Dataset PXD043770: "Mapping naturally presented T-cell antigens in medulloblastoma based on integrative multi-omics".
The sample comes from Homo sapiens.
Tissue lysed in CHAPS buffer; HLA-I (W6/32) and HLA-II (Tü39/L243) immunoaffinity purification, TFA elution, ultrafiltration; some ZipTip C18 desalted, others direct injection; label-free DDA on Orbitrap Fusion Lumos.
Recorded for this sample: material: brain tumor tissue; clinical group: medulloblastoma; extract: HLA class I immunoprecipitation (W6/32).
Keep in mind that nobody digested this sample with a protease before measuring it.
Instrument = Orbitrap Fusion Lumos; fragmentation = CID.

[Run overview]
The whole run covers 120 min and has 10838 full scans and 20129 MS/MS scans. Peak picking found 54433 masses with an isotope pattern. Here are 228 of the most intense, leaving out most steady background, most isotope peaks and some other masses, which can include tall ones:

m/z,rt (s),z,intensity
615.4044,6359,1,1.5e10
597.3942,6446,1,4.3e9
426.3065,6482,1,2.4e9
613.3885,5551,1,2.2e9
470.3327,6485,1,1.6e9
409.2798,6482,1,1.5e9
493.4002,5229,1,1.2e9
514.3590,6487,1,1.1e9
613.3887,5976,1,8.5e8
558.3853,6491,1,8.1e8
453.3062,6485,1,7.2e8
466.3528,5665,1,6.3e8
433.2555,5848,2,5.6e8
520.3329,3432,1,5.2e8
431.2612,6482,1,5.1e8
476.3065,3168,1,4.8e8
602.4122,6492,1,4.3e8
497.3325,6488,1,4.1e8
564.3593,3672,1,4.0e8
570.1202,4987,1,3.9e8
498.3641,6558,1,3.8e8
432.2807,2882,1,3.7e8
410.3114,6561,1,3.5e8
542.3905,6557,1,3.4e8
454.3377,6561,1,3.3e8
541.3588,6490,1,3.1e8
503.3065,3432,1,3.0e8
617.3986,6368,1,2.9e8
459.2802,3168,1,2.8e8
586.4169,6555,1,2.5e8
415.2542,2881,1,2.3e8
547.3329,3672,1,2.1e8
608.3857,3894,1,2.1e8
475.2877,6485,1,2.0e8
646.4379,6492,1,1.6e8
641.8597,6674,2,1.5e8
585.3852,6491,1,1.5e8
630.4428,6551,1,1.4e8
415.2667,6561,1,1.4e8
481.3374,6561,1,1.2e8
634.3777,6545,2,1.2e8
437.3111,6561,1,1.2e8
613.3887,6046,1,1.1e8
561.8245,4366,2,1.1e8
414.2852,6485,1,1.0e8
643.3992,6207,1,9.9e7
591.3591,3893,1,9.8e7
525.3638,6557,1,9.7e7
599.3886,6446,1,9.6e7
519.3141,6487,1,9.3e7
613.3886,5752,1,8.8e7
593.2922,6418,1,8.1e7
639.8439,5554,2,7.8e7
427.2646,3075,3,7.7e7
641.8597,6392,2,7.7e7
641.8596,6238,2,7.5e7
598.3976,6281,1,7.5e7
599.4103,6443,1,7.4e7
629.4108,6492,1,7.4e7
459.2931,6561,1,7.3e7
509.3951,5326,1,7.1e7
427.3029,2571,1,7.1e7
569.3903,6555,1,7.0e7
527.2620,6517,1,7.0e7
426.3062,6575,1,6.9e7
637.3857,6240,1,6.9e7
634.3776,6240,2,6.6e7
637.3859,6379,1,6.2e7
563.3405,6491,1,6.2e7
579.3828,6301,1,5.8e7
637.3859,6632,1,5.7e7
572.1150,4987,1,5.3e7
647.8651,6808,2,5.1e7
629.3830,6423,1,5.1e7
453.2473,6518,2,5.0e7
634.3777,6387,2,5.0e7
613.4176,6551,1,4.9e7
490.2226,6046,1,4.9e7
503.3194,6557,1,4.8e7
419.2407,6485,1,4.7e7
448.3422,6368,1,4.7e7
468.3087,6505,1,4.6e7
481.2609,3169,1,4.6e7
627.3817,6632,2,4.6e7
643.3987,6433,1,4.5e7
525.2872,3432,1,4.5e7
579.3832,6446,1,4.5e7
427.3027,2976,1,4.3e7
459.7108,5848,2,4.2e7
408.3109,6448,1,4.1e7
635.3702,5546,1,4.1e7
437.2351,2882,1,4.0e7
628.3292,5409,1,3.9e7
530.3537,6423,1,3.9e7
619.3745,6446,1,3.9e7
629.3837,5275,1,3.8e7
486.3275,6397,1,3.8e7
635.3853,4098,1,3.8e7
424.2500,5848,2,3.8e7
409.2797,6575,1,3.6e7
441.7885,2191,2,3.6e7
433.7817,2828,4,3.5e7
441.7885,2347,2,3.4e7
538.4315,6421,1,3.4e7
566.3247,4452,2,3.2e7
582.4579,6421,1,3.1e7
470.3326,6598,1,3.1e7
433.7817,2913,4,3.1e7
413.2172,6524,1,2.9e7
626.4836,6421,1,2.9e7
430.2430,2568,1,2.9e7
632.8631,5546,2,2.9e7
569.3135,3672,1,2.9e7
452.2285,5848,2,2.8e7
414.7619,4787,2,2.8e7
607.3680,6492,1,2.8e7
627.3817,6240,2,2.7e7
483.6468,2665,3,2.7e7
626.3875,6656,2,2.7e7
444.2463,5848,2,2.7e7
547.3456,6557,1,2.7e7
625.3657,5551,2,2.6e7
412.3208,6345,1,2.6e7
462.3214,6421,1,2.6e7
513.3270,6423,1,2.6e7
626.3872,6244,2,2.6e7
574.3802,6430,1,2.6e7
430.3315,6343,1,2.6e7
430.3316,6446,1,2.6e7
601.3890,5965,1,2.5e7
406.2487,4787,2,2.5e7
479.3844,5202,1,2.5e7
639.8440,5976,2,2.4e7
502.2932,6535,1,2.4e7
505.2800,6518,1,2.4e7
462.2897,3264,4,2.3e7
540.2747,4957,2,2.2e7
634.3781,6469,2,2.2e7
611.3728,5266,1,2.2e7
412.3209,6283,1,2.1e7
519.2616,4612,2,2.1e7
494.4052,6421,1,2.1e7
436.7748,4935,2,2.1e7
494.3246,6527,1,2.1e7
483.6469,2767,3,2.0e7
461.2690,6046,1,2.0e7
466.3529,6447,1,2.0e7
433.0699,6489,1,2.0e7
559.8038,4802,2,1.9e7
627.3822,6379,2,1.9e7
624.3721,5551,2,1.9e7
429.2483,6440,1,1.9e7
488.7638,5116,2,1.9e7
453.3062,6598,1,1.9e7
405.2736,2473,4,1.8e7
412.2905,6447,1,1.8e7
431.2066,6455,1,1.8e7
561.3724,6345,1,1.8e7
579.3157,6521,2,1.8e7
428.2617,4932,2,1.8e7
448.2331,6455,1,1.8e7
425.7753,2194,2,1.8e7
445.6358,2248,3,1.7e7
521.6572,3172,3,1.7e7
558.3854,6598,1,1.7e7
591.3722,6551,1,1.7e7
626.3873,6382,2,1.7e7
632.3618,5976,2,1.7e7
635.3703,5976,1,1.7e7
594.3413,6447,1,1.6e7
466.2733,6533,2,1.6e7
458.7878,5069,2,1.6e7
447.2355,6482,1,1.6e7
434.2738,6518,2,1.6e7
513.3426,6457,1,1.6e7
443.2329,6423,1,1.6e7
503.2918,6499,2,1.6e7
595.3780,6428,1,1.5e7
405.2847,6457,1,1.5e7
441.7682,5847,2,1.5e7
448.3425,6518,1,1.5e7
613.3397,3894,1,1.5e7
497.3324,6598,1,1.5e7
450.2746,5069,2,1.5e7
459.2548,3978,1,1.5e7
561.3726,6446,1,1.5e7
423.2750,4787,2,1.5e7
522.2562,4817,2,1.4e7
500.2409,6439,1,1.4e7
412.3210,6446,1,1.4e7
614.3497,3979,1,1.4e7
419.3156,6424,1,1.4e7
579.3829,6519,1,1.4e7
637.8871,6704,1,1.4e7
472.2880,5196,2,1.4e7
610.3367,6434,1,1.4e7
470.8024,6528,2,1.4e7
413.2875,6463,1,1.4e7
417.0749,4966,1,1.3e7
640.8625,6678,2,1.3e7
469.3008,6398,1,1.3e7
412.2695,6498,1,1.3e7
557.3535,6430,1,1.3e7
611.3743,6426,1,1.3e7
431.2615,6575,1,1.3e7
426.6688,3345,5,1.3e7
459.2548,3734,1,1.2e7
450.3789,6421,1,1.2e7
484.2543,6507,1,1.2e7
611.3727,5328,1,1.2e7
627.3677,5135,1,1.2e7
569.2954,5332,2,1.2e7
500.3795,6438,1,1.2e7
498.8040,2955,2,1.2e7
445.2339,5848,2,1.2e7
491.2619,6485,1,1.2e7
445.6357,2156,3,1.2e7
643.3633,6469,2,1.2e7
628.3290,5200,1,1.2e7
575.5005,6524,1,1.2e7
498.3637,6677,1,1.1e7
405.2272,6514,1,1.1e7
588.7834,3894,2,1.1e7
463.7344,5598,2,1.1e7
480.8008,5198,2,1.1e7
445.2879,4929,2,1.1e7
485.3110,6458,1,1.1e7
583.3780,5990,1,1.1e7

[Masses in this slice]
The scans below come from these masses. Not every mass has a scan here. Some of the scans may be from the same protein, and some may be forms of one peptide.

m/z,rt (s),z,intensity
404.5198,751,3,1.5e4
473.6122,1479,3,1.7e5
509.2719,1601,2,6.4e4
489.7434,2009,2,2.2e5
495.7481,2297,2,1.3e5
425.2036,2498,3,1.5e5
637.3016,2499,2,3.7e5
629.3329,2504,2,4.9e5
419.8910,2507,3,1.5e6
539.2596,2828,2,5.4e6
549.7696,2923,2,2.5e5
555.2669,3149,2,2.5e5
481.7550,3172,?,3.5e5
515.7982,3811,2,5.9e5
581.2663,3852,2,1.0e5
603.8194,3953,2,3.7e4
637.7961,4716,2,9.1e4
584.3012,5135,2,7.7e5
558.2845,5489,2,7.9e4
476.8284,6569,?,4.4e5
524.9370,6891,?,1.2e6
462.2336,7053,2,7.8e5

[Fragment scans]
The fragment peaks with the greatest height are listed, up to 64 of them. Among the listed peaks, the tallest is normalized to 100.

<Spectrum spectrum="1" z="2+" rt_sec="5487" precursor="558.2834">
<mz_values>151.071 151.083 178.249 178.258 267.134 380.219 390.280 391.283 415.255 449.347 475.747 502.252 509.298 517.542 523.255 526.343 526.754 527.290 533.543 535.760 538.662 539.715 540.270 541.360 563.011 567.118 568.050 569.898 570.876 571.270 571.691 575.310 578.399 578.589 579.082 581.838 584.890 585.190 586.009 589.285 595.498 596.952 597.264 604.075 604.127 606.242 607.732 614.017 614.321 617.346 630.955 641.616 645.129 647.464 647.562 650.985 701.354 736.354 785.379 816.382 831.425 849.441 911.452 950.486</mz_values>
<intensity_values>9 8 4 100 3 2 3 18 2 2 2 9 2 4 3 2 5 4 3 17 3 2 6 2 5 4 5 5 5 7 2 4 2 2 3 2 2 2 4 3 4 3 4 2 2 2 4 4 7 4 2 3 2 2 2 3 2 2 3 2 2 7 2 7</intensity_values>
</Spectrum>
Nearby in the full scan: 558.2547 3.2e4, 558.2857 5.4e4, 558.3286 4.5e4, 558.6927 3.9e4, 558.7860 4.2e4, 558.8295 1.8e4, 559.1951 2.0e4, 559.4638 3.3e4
Rank 1: SVLDSSFLTF (99%)
From: Polycystin-1 (PKD1, P98161)
Assigned peaks:
- y2, 267.134
- y3, 380.219
- b5, 502.252
- y4, 527.290
- b6-H2O, 571.270
- b6, 589.285
- y5, 614.321
- y6, 701.354
- b7, 736.354
- y7, 816.382
- b8-H2O, 831.425
- b8, 849.441
- y8-H2O, 911.452
- b9, 950.486

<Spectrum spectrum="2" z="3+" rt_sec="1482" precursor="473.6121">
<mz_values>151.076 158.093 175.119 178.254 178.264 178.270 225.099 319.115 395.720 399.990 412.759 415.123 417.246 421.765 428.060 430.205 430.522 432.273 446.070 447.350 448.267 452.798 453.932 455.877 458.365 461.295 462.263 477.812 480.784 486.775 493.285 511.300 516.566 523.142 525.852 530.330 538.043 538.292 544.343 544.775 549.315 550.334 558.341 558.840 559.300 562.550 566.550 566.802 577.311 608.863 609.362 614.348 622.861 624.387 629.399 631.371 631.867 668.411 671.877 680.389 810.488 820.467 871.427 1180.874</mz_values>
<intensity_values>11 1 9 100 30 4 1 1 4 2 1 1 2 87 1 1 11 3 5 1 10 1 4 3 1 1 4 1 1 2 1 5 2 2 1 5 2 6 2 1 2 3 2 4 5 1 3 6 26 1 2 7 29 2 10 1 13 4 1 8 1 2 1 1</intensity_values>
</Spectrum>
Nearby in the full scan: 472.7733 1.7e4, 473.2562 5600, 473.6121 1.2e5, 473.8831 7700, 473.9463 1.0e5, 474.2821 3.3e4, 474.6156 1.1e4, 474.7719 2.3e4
Rank 1: RYKEGRVILER (99%)
From: Protein yippee-like 5 (YPEL5, P62699)
Assigned peaks:
- y1-NH3, 158.093
- y1, 175.119
- b6++, 395.720
- y7-H2O++, 412.759
- y3, 417.246
- y7++, 421.765
- b3, 448.267
- b8-NH3++, 493.285
- y4, 530.330
- a4, 549.315
- y9++, 550.334
- b9++, 558.341
- b4-H2O, 559.300
- b4, 577.311
- b10-NH3++, 614.348
- b10++, 622.861
- y5, 629.399
- y10++, 631.867

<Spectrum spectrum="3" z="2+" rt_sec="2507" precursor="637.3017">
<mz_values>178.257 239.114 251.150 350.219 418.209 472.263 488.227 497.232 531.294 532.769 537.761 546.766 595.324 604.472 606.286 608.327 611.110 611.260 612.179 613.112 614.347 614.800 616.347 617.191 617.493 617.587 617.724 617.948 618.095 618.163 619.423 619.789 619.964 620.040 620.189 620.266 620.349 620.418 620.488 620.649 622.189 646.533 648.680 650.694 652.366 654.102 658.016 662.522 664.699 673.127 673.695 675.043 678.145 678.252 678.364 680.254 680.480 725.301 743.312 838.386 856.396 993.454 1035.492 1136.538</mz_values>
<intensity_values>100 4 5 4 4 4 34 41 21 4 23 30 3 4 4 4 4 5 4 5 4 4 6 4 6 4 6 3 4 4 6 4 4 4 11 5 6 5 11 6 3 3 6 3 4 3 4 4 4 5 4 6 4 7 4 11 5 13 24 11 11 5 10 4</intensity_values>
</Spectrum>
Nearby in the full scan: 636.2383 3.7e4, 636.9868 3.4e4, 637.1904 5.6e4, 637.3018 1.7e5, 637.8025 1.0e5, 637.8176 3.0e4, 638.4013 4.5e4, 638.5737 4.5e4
Rank 1: HTFQNDIHVY (99%)
From: Delta(24)-sterol reductase (DHCR24, Q15392)
Assigned peaks:
- b2, 239.114
- IH internal, 251.150
- IHV internal, 350.219
- y3, 418.209
- b8-H2O++, 488.227
- b8++, 497.232
- y4, 531.294
- b9-H2O++, 537.761
- b9++, 546.766
- b5-NH3, 611.260
- b6-H2O, 725.301
- b6, 743.312
- b7-H2O, 838.386
- b7, 856.396
- b8, 993.454
- y8, 1035.492
- y9, 1136.538

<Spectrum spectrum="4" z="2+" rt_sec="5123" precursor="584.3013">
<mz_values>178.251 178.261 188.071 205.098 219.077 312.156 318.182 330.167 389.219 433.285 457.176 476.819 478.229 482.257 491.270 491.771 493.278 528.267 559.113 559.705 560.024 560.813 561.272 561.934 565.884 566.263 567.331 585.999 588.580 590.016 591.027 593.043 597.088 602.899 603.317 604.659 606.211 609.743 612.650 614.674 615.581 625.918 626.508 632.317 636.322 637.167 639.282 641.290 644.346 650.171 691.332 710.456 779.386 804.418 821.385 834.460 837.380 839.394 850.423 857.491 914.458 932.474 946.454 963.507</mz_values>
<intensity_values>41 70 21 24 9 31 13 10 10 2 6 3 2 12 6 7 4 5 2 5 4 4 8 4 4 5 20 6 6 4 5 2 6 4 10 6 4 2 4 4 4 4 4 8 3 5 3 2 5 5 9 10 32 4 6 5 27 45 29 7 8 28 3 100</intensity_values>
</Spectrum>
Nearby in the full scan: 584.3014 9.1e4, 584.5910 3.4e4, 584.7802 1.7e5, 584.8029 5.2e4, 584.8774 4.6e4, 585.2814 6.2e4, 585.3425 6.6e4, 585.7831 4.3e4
Rank 1: DAFARAFALW (99%)
From: Matrix metalloproteinase-9 (MMP9, P14780)
Assigned peaks:
- y1, 205.098
- y2, 318.182
- y3, 389.219
- b9++, 482.257
- y8++, 491.270
- y8++ M+1, 491.771
- b6, 632.317
- b7, 779.386
- y7, 834.460
- b8, 850.423
- b9, 963.507

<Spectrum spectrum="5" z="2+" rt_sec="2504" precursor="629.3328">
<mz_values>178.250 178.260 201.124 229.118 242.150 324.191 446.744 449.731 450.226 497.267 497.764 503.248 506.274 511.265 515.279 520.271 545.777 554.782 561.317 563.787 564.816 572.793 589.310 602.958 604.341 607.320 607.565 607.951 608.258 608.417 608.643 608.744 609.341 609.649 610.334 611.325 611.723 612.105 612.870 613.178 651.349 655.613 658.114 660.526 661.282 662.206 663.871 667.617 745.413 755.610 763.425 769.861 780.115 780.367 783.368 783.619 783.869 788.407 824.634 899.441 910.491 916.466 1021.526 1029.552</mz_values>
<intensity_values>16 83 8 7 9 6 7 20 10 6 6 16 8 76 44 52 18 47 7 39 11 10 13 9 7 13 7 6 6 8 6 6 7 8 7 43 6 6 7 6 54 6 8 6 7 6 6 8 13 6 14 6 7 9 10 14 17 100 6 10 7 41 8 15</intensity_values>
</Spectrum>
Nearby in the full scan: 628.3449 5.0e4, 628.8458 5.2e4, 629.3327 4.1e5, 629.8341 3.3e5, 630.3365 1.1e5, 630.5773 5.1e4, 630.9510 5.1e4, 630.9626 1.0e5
Rank 1: EVIQHRFESL (99%)
From: Spectrin beta chain, non-erythrocytic 1 (SPTBN1, Q01082)
Assigned peaks:
- a2, 201.124
- b2, 229.118
- IQ internal, 242.150
- b3-H2O, 324.191
- b7-H2O++, 446.744
- y7-H2O++, 449.731
- y7-NH3++, 450.226
- y8-H2O++, 506.274
- b8-H2O++, 511.265
- y8++, 515.279
- b8++, 520.271
- b9-H2O++, 554.782
- b9++, 563.787
- y9++, 564.816
- b5-H2O, 589.310
- b5, 607.320
- y5, 651.349
- b6-H2O, 745.413
- b6, 763.425
- y6, 788.407
- y7-NH3, 899.441
- b7, 910.491
- y7, 916.466
- b8-H2O, 1021.526
- y8, 1029.552

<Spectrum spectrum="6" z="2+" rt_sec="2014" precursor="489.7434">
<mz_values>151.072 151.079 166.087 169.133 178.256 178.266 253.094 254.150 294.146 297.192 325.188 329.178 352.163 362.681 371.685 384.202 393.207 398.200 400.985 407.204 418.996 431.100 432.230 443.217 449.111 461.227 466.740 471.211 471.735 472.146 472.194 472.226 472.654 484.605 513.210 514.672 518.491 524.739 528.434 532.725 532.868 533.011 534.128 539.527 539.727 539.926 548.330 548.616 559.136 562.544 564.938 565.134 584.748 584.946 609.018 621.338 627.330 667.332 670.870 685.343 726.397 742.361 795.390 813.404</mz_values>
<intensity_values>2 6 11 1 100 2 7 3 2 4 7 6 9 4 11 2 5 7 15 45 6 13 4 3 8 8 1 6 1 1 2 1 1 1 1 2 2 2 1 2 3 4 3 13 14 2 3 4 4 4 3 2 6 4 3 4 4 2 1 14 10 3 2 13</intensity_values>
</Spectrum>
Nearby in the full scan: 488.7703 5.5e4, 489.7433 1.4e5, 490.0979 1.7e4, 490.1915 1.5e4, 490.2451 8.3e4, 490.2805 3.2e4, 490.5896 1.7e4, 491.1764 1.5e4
Rank 1: DHVHPVGAF (99%)
From: CYFIP-related Rac1 interactor A (CYRIA, Q9H0Q0) (or a close relative)
Assigned peaks:
- y1, 166.087
- b2, 253.094
- PVG internal, 254.150
- y3, 294.146
- PVGA internal, 325.188
- b3, 352.163
- b7-H2O++, 362.681
- b7++, 371.685
- b8-H2O++, 398.200
- b8++, 407.204
- y8++, 432.230
- b4-H2O, 471.211
- y6, 627.330
- b6-H2O, 667.332
- b6, 685.343
- y7, 726.397
- b7, 742.361
- b8-H2O, 795.390
- b8, 813.404

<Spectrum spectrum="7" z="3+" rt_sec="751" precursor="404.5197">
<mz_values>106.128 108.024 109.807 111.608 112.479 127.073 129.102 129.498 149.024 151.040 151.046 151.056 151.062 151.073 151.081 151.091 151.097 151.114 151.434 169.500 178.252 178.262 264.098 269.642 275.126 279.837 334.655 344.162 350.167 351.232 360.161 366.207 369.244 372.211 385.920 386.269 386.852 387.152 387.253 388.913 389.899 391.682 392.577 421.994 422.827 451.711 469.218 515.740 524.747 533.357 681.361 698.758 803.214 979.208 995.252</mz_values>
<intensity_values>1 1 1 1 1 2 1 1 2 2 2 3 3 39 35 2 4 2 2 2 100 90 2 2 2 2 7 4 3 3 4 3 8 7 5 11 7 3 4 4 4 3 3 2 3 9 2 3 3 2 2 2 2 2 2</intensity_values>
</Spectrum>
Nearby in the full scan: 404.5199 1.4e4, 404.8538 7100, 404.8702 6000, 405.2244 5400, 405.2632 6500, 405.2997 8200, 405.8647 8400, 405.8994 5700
Rank 1: HHHQQPHQY (90%)
From: FMR1-interacting protein NUFIP2 (NUFIP2, Q7Z417)
Assigned peaks:
- b2, 275.126
- b5++, 334.655
- b7++, 451.711
- y7++, 469.218
- b8++, 515.740

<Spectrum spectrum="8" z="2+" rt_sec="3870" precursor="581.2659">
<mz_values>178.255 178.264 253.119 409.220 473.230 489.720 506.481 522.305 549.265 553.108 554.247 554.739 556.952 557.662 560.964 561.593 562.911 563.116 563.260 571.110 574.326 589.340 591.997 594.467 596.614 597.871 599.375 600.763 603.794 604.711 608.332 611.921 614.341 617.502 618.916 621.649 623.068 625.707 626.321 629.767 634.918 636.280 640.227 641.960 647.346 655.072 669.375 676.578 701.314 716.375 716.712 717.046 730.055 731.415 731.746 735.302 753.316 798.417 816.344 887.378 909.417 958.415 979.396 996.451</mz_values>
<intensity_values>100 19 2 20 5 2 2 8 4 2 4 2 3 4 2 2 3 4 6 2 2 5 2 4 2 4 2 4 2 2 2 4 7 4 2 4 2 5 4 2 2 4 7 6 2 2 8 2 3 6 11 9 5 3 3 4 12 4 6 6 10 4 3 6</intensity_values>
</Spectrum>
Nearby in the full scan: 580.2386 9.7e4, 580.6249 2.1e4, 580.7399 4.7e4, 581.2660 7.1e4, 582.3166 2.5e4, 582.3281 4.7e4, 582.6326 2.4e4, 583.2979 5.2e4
Rank 1: DTM(+15.99)EFIRSF (99%)
From: Centriolar coiled-coil protein of 110 kDa (CCP110, O43303)
Assigned peaks:
- y2, 253.119
- y3, 409.220
- y7++, 473.230
- b8-H2O++, 489.720
- y4, 522.305
- precursor-CH4SO++, 549.265
- b5, 640.227
- y5, 669.375
- b6-H2O, 735.302
- b6, 753.316
- y6, 798.417
- b7, 909.417
- b8, 996.451

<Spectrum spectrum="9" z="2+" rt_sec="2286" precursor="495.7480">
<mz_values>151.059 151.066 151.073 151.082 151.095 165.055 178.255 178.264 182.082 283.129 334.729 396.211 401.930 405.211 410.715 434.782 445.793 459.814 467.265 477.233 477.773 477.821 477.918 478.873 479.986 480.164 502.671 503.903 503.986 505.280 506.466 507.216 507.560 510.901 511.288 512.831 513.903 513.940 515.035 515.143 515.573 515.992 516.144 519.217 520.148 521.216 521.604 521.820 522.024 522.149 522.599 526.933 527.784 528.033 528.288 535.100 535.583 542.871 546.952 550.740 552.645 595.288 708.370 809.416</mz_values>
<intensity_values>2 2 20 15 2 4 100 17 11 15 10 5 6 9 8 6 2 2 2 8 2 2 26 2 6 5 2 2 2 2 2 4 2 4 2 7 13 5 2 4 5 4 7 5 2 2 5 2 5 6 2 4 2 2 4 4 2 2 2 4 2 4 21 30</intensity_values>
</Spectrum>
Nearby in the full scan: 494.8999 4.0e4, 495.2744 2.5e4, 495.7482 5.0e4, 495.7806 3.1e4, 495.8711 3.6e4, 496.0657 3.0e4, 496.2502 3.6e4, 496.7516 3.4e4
Rank 1: AHVSAEITY (90%)
From: Putative cytosolic acyl coenzyme A thioester hydrolase-like (ACOT7L, Q6ZUV0) (or a close relative)
Assigned peaks:
- y1, 182.082
- y2, 283.129
- y3, 396.211
- b8++, 405.211
- b6, 595.288
- b7, 708.370
- b8, 809.416

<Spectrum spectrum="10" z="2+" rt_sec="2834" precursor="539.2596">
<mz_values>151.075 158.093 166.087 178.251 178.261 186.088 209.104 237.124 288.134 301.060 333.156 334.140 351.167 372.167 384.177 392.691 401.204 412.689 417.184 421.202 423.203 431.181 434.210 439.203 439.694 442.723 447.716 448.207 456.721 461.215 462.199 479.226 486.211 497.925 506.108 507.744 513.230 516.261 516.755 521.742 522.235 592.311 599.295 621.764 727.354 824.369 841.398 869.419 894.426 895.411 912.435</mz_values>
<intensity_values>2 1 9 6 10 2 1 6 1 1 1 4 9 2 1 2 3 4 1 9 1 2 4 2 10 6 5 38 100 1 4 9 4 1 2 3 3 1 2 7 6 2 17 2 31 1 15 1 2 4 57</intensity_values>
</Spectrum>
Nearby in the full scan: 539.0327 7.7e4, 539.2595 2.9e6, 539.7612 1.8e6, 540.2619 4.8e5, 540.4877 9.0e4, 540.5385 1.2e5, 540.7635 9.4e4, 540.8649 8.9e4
Rank 1: AHYNLQNAF (99%)
From: Spectrin beta chain, non-erythrocytic 1 (SPTBN1, Q01082) (or a close relative)
Assigned peaks:
- NA-CO internal, 158.093
- y1, 166.087
- NA internal, 186.088
- b2, 209.104
- y2, 237.124
- y3-H2O, 333.156
- y3-NH3, 334.140
- y3, 351.167
- b3, 372.167
- b7-NH3++, 412.689
- b7++, 421.202
- b8-H2O++, 447.716
- b8-NH3++, 448.207
- b8++, 456.721
- y4-H2O, 461.215
- y4-NH3, 462.199
- y4, 479.226
- b4, 486.211
- y5, 592.311
- b5, 599.295
- b6, 727.354
- b7-NH3, 824.369
- b7, 841.398
- y7, 869.419
- b8-H2O, 894.426
- b8-NH3, 895.411
- b8, 912.435

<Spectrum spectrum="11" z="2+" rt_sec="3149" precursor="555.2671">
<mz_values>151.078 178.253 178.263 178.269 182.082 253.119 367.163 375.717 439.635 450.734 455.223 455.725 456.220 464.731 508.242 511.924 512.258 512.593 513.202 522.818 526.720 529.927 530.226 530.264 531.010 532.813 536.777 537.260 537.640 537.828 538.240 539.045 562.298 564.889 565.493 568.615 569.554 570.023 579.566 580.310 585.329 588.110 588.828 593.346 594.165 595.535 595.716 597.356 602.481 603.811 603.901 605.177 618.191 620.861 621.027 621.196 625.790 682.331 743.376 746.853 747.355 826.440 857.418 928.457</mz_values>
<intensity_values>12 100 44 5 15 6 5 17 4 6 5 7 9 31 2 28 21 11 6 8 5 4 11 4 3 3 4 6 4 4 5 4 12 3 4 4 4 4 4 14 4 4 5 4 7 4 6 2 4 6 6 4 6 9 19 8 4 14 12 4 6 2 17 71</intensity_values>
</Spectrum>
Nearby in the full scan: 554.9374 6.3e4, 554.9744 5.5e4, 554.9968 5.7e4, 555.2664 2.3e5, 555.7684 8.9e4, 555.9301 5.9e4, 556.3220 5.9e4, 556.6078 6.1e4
Rank 1: DHLTIYNAY (99%)
From: ATP-dependent RNA helicase DHX29 (DHX29, Q7Z478)
Assigned peaks:
- y1, 182.082
- y2, 253.119
- y3, 367.163
- b8-H2O++, 455.725
- b8-NH3++, 456.220
- b8++, 464.731
- y4-NH3, 513.202
- y4, 530.226
- b5-H2O, 562.298
- b5, 580.310
- b6, 743.376
- b7, 857.418
- b8, 928.457

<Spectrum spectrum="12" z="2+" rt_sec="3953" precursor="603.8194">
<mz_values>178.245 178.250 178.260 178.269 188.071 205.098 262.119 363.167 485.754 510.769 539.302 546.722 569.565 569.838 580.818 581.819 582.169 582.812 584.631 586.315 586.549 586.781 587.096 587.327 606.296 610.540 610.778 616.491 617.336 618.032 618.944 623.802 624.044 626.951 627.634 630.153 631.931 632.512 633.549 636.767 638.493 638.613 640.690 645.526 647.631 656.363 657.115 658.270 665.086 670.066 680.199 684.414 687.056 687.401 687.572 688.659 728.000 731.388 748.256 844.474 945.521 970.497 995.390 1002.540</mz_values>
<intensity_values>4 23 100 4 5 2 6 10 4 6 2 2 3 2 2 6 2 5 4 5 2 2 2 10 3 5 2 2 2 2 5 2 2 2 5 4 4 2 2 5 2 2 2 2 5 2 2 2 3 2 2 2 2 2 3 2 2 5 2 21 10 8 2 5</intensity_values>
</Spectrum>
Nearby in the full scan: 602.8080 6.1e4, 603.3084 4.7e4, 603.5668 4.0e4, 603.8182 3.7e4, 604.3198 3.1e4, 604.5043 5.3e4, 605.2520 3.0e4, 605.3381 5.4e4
Rank 1: SVM(+15.99)QRLLTGW (99%)
From: Nuclear pore complex protein Nup160 (NUP160, Q12769)
Assigned peaks:
- y1, 205.098
- y2, 262.119
- y3, 363.167
- y8++, 510.769
- b6, 731.388
- b7, 844.474
- b8, 945.521
- b9, 1002.540

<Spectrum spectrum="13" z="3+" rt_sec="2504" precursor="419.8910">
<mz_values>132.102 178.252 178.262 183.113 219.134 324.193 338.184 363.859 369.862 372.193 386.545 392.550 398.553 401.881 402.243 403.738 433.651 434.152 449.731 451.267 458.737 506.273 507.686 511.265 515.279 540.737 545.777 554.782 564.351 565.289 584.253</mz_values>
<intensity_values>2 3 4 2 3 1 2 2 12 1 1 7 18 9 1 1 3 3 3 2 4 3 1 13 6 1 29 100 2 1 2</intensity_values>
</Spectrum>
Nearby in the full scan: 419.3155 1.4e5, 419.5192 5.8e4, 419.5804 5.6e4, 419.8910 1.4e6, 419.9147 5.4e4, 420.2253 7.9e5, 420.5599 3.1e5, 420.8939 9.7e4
Rank 1: EVIQHRFESL (90%)
From: Spectrin beta chain, non-erythrocytic 1 (SPTBN1, Q01082)
Assigned peaks:
- y1, 132.102
- y2, 219.134
- b3-H2O, 324.193
- y7-H2O++, 449.731
- y7++, 458.737
- y8-H2O++, 506.273
- b8-H2O++, 511.265
- y8++, 515.279
- b9-H2O++, 554.782

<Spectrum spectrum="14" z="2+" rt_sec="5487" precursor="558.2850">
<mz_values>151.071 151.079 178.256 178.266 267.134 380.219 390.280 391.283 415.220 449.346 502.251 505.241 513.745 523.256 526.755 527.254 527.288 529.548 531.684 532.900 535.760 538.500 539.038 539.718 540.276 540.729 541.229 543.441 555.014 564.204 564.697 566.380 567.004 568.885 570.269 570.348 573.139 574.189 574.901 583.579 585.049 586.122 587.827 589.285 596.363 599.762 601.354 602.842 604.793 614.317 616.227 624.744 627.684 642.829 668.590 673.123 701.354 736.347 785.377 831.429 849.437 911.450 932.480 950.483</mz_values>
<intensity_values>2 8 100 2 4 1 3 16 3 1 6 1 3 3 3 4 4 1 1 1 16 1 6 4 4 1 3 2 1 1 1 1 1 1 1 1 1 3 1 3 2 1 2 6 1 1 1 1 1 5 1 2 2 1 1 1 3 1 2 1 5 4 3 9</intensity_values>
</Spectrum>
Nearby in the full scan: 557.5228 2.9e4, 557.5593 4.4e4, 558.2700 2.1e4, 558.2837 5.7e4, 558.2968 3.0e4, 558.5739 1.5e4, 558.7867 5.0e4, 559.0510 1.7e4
The same precursor as scan 1 and at about the same time. The peaks in common include scan 1's b7, b8, b9, y2, y3, y4, y5 and y6.
Rank 1: SVLDSSFLTF (99%)
From: Polycystin-1 (PKD1, P98161)
Assigned peaks:
- y2, 267.134
- y3, 380.219
- b4, 415.220
- b5, 502.251
- y4, 527.288
- b6, 589.285
- y5, 614.317
- y6, 701.354
- b7, 736.347
- b8-H2O, 831.429
- b8, 849.437
- y8-H2O, 911.450
- b9-H2O, 932.480
- b9, 950.483

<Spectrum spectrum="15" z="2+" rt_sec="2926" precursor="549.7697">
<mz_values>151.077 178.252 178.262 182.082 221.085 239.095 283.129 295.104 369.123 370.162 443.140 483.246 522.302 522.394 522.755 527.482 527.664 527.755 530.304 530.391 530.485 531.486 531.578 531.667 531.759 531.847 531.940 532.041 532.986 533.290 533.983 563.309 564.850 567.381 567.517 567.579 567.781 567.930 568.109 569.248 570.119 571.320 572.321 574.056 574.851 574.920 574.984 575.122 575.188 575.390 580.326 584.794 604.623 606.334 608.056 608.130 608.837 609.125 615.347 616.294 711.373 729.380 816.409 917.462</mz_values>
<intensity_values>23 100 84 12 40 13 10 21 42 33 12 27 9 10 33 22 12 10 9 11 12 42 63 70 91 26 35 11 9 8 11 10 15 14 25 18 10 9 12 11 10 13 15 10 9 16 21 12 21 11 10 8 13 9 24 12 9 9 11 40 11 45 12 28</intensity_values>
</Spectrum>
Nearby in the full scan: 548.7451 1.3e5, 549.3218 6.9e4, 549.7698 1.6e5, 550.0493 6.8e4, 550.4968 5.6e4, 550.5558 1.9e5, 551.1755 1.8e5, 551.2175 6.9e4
Rank 1: EISSAQISTY (90%)
From: Ciliogenesis and planar polarity effector 1 (CPLANE1, Q9H799)
Assigned peaks:
- y1, 182.082
- y2, 283.129
- y3, 370.162
- y4, 483.246
- b6, 616.294
- b7-H2O, 711.373
- b7, 729.380
- b8, 816.409
- b9, 917.462

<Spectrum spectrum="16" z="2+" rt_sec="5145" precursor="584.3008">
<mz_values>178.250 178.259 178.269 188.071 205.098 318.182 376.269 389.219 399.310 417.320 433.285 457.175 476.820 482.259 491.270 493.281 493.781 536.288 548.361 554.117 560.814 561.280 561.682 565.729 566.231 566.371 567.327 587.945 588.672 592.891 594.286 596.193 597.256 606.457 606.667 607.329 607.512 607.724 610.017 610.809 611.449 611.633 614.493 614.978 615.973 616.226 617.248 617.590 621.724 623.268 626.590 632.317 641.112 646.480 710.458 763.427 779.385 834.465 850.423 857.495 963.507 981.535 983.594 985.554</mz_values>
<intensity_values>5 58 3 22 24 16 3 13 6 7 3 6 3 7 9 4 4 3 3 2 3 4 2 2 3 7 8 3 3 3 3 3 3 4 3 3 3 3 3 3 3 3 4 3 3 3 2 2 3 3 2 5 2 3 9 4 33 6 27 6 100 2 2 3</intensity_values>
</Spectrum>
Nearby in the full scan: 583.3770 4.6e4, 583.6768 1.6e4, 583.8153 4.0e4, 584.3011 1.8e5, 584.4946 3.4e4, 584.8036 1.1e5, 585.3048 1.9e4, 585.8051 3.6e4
Same precursor as scan 4 and at about the same time. Shared peaks include that scan's b8, b9, b9++, y1, y2, y3, y7 and y8++.
Rank 1: DAFARAFALW (99%)
From: Matrix metalloproteinase-9 (MMP9, P14780)
Assigned peaks:
- y1, 205.098
- y2, 318.182
- y3, 389.219
- b9++, 482.259
- y8++, 491.270
- y4, 536.288
- b5, 561.280
- y5, 607.329
- b6, 632.317
- y6, 763.427
- b7, 779.385
- y7, 834.465
- b8, 850.423
- b9, 963.507
- y8, 981.535

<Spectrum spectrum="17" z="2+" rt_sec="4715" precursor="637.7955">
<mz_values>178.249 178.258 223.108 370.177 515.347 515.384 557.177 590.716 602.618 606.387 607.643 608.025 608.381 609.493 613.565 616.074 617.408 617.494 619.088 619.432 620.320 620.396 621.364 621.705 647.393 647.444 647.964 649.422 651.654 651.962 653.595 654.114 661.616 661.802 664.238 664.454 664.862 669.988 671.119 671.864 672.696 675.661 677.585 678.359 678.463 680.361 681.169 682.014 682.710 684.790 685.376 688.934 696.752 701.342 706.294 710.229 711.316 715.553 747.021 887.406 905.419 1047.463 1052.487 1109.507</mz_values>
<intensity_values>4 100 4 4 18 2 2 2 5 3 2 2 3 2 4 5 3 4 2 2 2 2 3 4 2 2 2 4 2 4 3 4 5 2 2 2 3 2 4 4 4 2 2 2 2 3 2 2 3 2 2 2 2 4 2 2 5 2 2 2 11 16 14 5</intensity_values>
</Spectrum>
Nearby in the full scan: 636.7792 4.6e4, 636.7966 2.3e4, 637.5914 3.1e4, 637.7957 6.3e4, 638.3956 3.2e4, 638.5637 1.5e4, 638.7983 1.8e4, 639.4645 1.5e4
Rank 1: NIFEHTYFGF (90%)
From: Ubiquitin carboxyl-terminal hydrolase 34 (USP34, Q70CQ2)
Assigned peaks:
- y2, 223.108
- y3, 370.177
- b7-H2O, 887.406
- b7, 905.419
- y8, 1047.463
- b8, 1052.487
- b9, 1109.507

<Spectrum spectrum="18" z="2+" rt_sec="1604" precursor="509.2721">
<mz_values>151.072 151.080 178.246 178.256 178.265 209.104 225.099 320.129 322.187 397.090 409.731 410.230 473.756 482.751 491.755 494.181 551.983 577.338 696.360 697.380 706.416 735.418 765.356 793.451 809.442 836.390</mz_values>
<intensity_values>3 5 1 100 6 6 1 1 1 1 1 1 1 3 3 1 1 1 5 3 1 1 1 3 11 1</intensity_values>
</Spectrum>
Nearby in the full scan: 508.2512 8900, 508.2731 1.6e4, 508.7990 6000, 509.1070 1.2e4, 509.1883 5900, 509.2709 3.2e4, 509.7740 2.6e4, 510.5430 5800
Rank 1: AHIKVGETY (99%)
From: PAN2-PAN3 deadenylation complex catalytic subunit PAN2 (PAN2, Q504Q3)
Assigned peaks:
- b2, 209.104
- b3, 322.187
- b8-H2O++, 409.731
- y8++, 473.756
- y6, 696.360
- b7, 735.418
- y7, 809.442

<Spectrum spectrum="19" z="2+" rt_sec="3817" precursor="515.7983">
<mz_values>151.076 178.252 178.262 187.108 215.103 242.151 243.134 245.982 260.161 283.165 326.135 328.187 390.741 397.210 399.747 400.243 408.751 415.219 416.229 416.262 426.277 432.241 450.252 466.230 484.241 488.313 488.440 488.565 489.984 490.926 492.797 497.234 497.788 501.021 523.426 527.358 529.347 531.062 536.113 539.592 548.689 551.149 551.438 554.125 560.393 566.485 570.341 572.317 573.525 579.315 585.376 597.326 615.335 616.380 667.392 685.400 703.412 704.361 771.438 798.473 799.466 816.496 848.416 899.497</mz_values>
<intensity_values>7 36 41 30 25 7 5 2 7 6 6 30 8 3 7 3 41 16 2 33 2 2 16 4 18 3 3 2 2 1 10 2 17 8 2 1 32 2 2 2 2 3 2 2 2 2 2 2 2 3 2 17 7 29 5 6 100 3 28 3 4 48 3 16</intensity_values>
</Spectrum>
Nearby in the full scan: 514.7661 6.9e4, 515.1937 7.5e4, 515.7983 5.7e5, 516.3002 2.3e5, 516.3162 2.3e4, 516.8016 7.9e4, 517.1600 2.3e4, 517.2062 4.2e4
Rank 1: DVISSIRQL (99%)
From: TBC1 domain family member 4 (TBC1D4, O60343)
Assigned peaks:
- a2, 187.108
- b2, 215.103
- y2-H2O, 242.151
- y2-NH3, 243.134
- y2, 260.161
- b3, 328.187
- b4-H2O, 397.210
- y7-H2O++, 399.747
- y7++, 408.751
- b4, 415.219
- y3, 416.262
- b8++, 450.252
- b5-H2O, 484.241
- y4, 529.347
- b6-H2O, 597.326
- b6, 615.335
- y5, 616.380
- y6-H2O, 685.400
- y6, 703.412
- b7, 771.438
- y7-NH3, 799.466
- y7, 816.496
- b8, 899.497

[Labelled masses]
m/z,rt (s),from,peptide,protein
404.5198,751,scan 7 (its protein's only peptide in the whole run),HHHQQPHQY,NUFIP2 (rests on one peptide)
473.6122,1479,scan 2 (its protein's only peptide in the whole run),RYKEGRVILER,YPEL5 (rests on one peptide)
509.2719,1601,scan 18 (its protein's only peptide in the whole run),AHIKVGETY,PAN2 (rests on one peptide)
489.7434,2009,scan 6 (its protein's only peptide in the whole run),DHVHPVGAF,CYRIA (or a close relative) (rests on one peptide)
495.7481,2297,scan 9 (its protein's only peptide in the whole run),AHVSAEITY,ACOT7L (or a close relative) (rests on one peptide)
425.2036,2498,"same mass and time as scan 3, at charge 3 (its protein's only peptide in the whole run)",HTFQNDIHVY,DHCR24 (rests on one peptide)
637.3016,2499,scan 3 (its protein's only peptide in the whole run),HTFQNDIHVY,DHCR24 (rests on one peptide)
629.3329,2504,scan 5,EVIQHRFESL,SPTBN1
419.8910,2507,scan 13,EVIQHRFESL,SPTBN1
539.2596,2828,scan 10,AHYNLQNAF,SPTBN1 (or a close relative)
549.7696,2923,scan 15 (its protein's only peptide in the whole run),EISSAQISTY,CPLANE1 (rests on one peptide)
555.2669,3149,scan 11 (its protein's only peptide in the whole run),DHLTIYNAY,DHX29 (rests on one peptide)
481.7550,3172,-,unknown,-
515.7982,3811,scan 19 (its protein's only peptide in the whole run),DVISSIRQL,TBC1D4 (rests on one peptide)
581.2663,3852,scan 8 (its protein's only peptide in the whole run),DTM(+15.99)EFIRSF,CCP110 (rests on one peptide)
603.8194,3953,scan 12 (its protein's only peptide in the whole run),SVM(+15.99)QRLLTGW,NUP160 (rests on one peptide)
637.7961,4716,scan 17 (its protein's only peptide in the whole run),NIFEHTYFGF,USP34 (rests on one peptide)
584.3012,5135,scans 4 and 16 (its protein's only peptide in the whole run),DAFARAFALW,MMP9 (rests on one peptide)
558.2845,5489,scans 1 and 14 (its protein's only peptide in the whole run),SVLDSSFLTF,PKD1 (rests on one peptide)
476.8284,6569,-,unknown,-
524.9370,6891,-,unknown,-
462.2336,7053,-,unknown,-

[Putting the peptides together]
- Scans 5, 10 and 13: 2 peptides of Spectrin beta chain, non-erythrocytic 1 (SPTBN1, Q01082). These scans cover residues 230-238 and 885-894 of its 2364 residues. 1 of the peptides could also come from a close relative.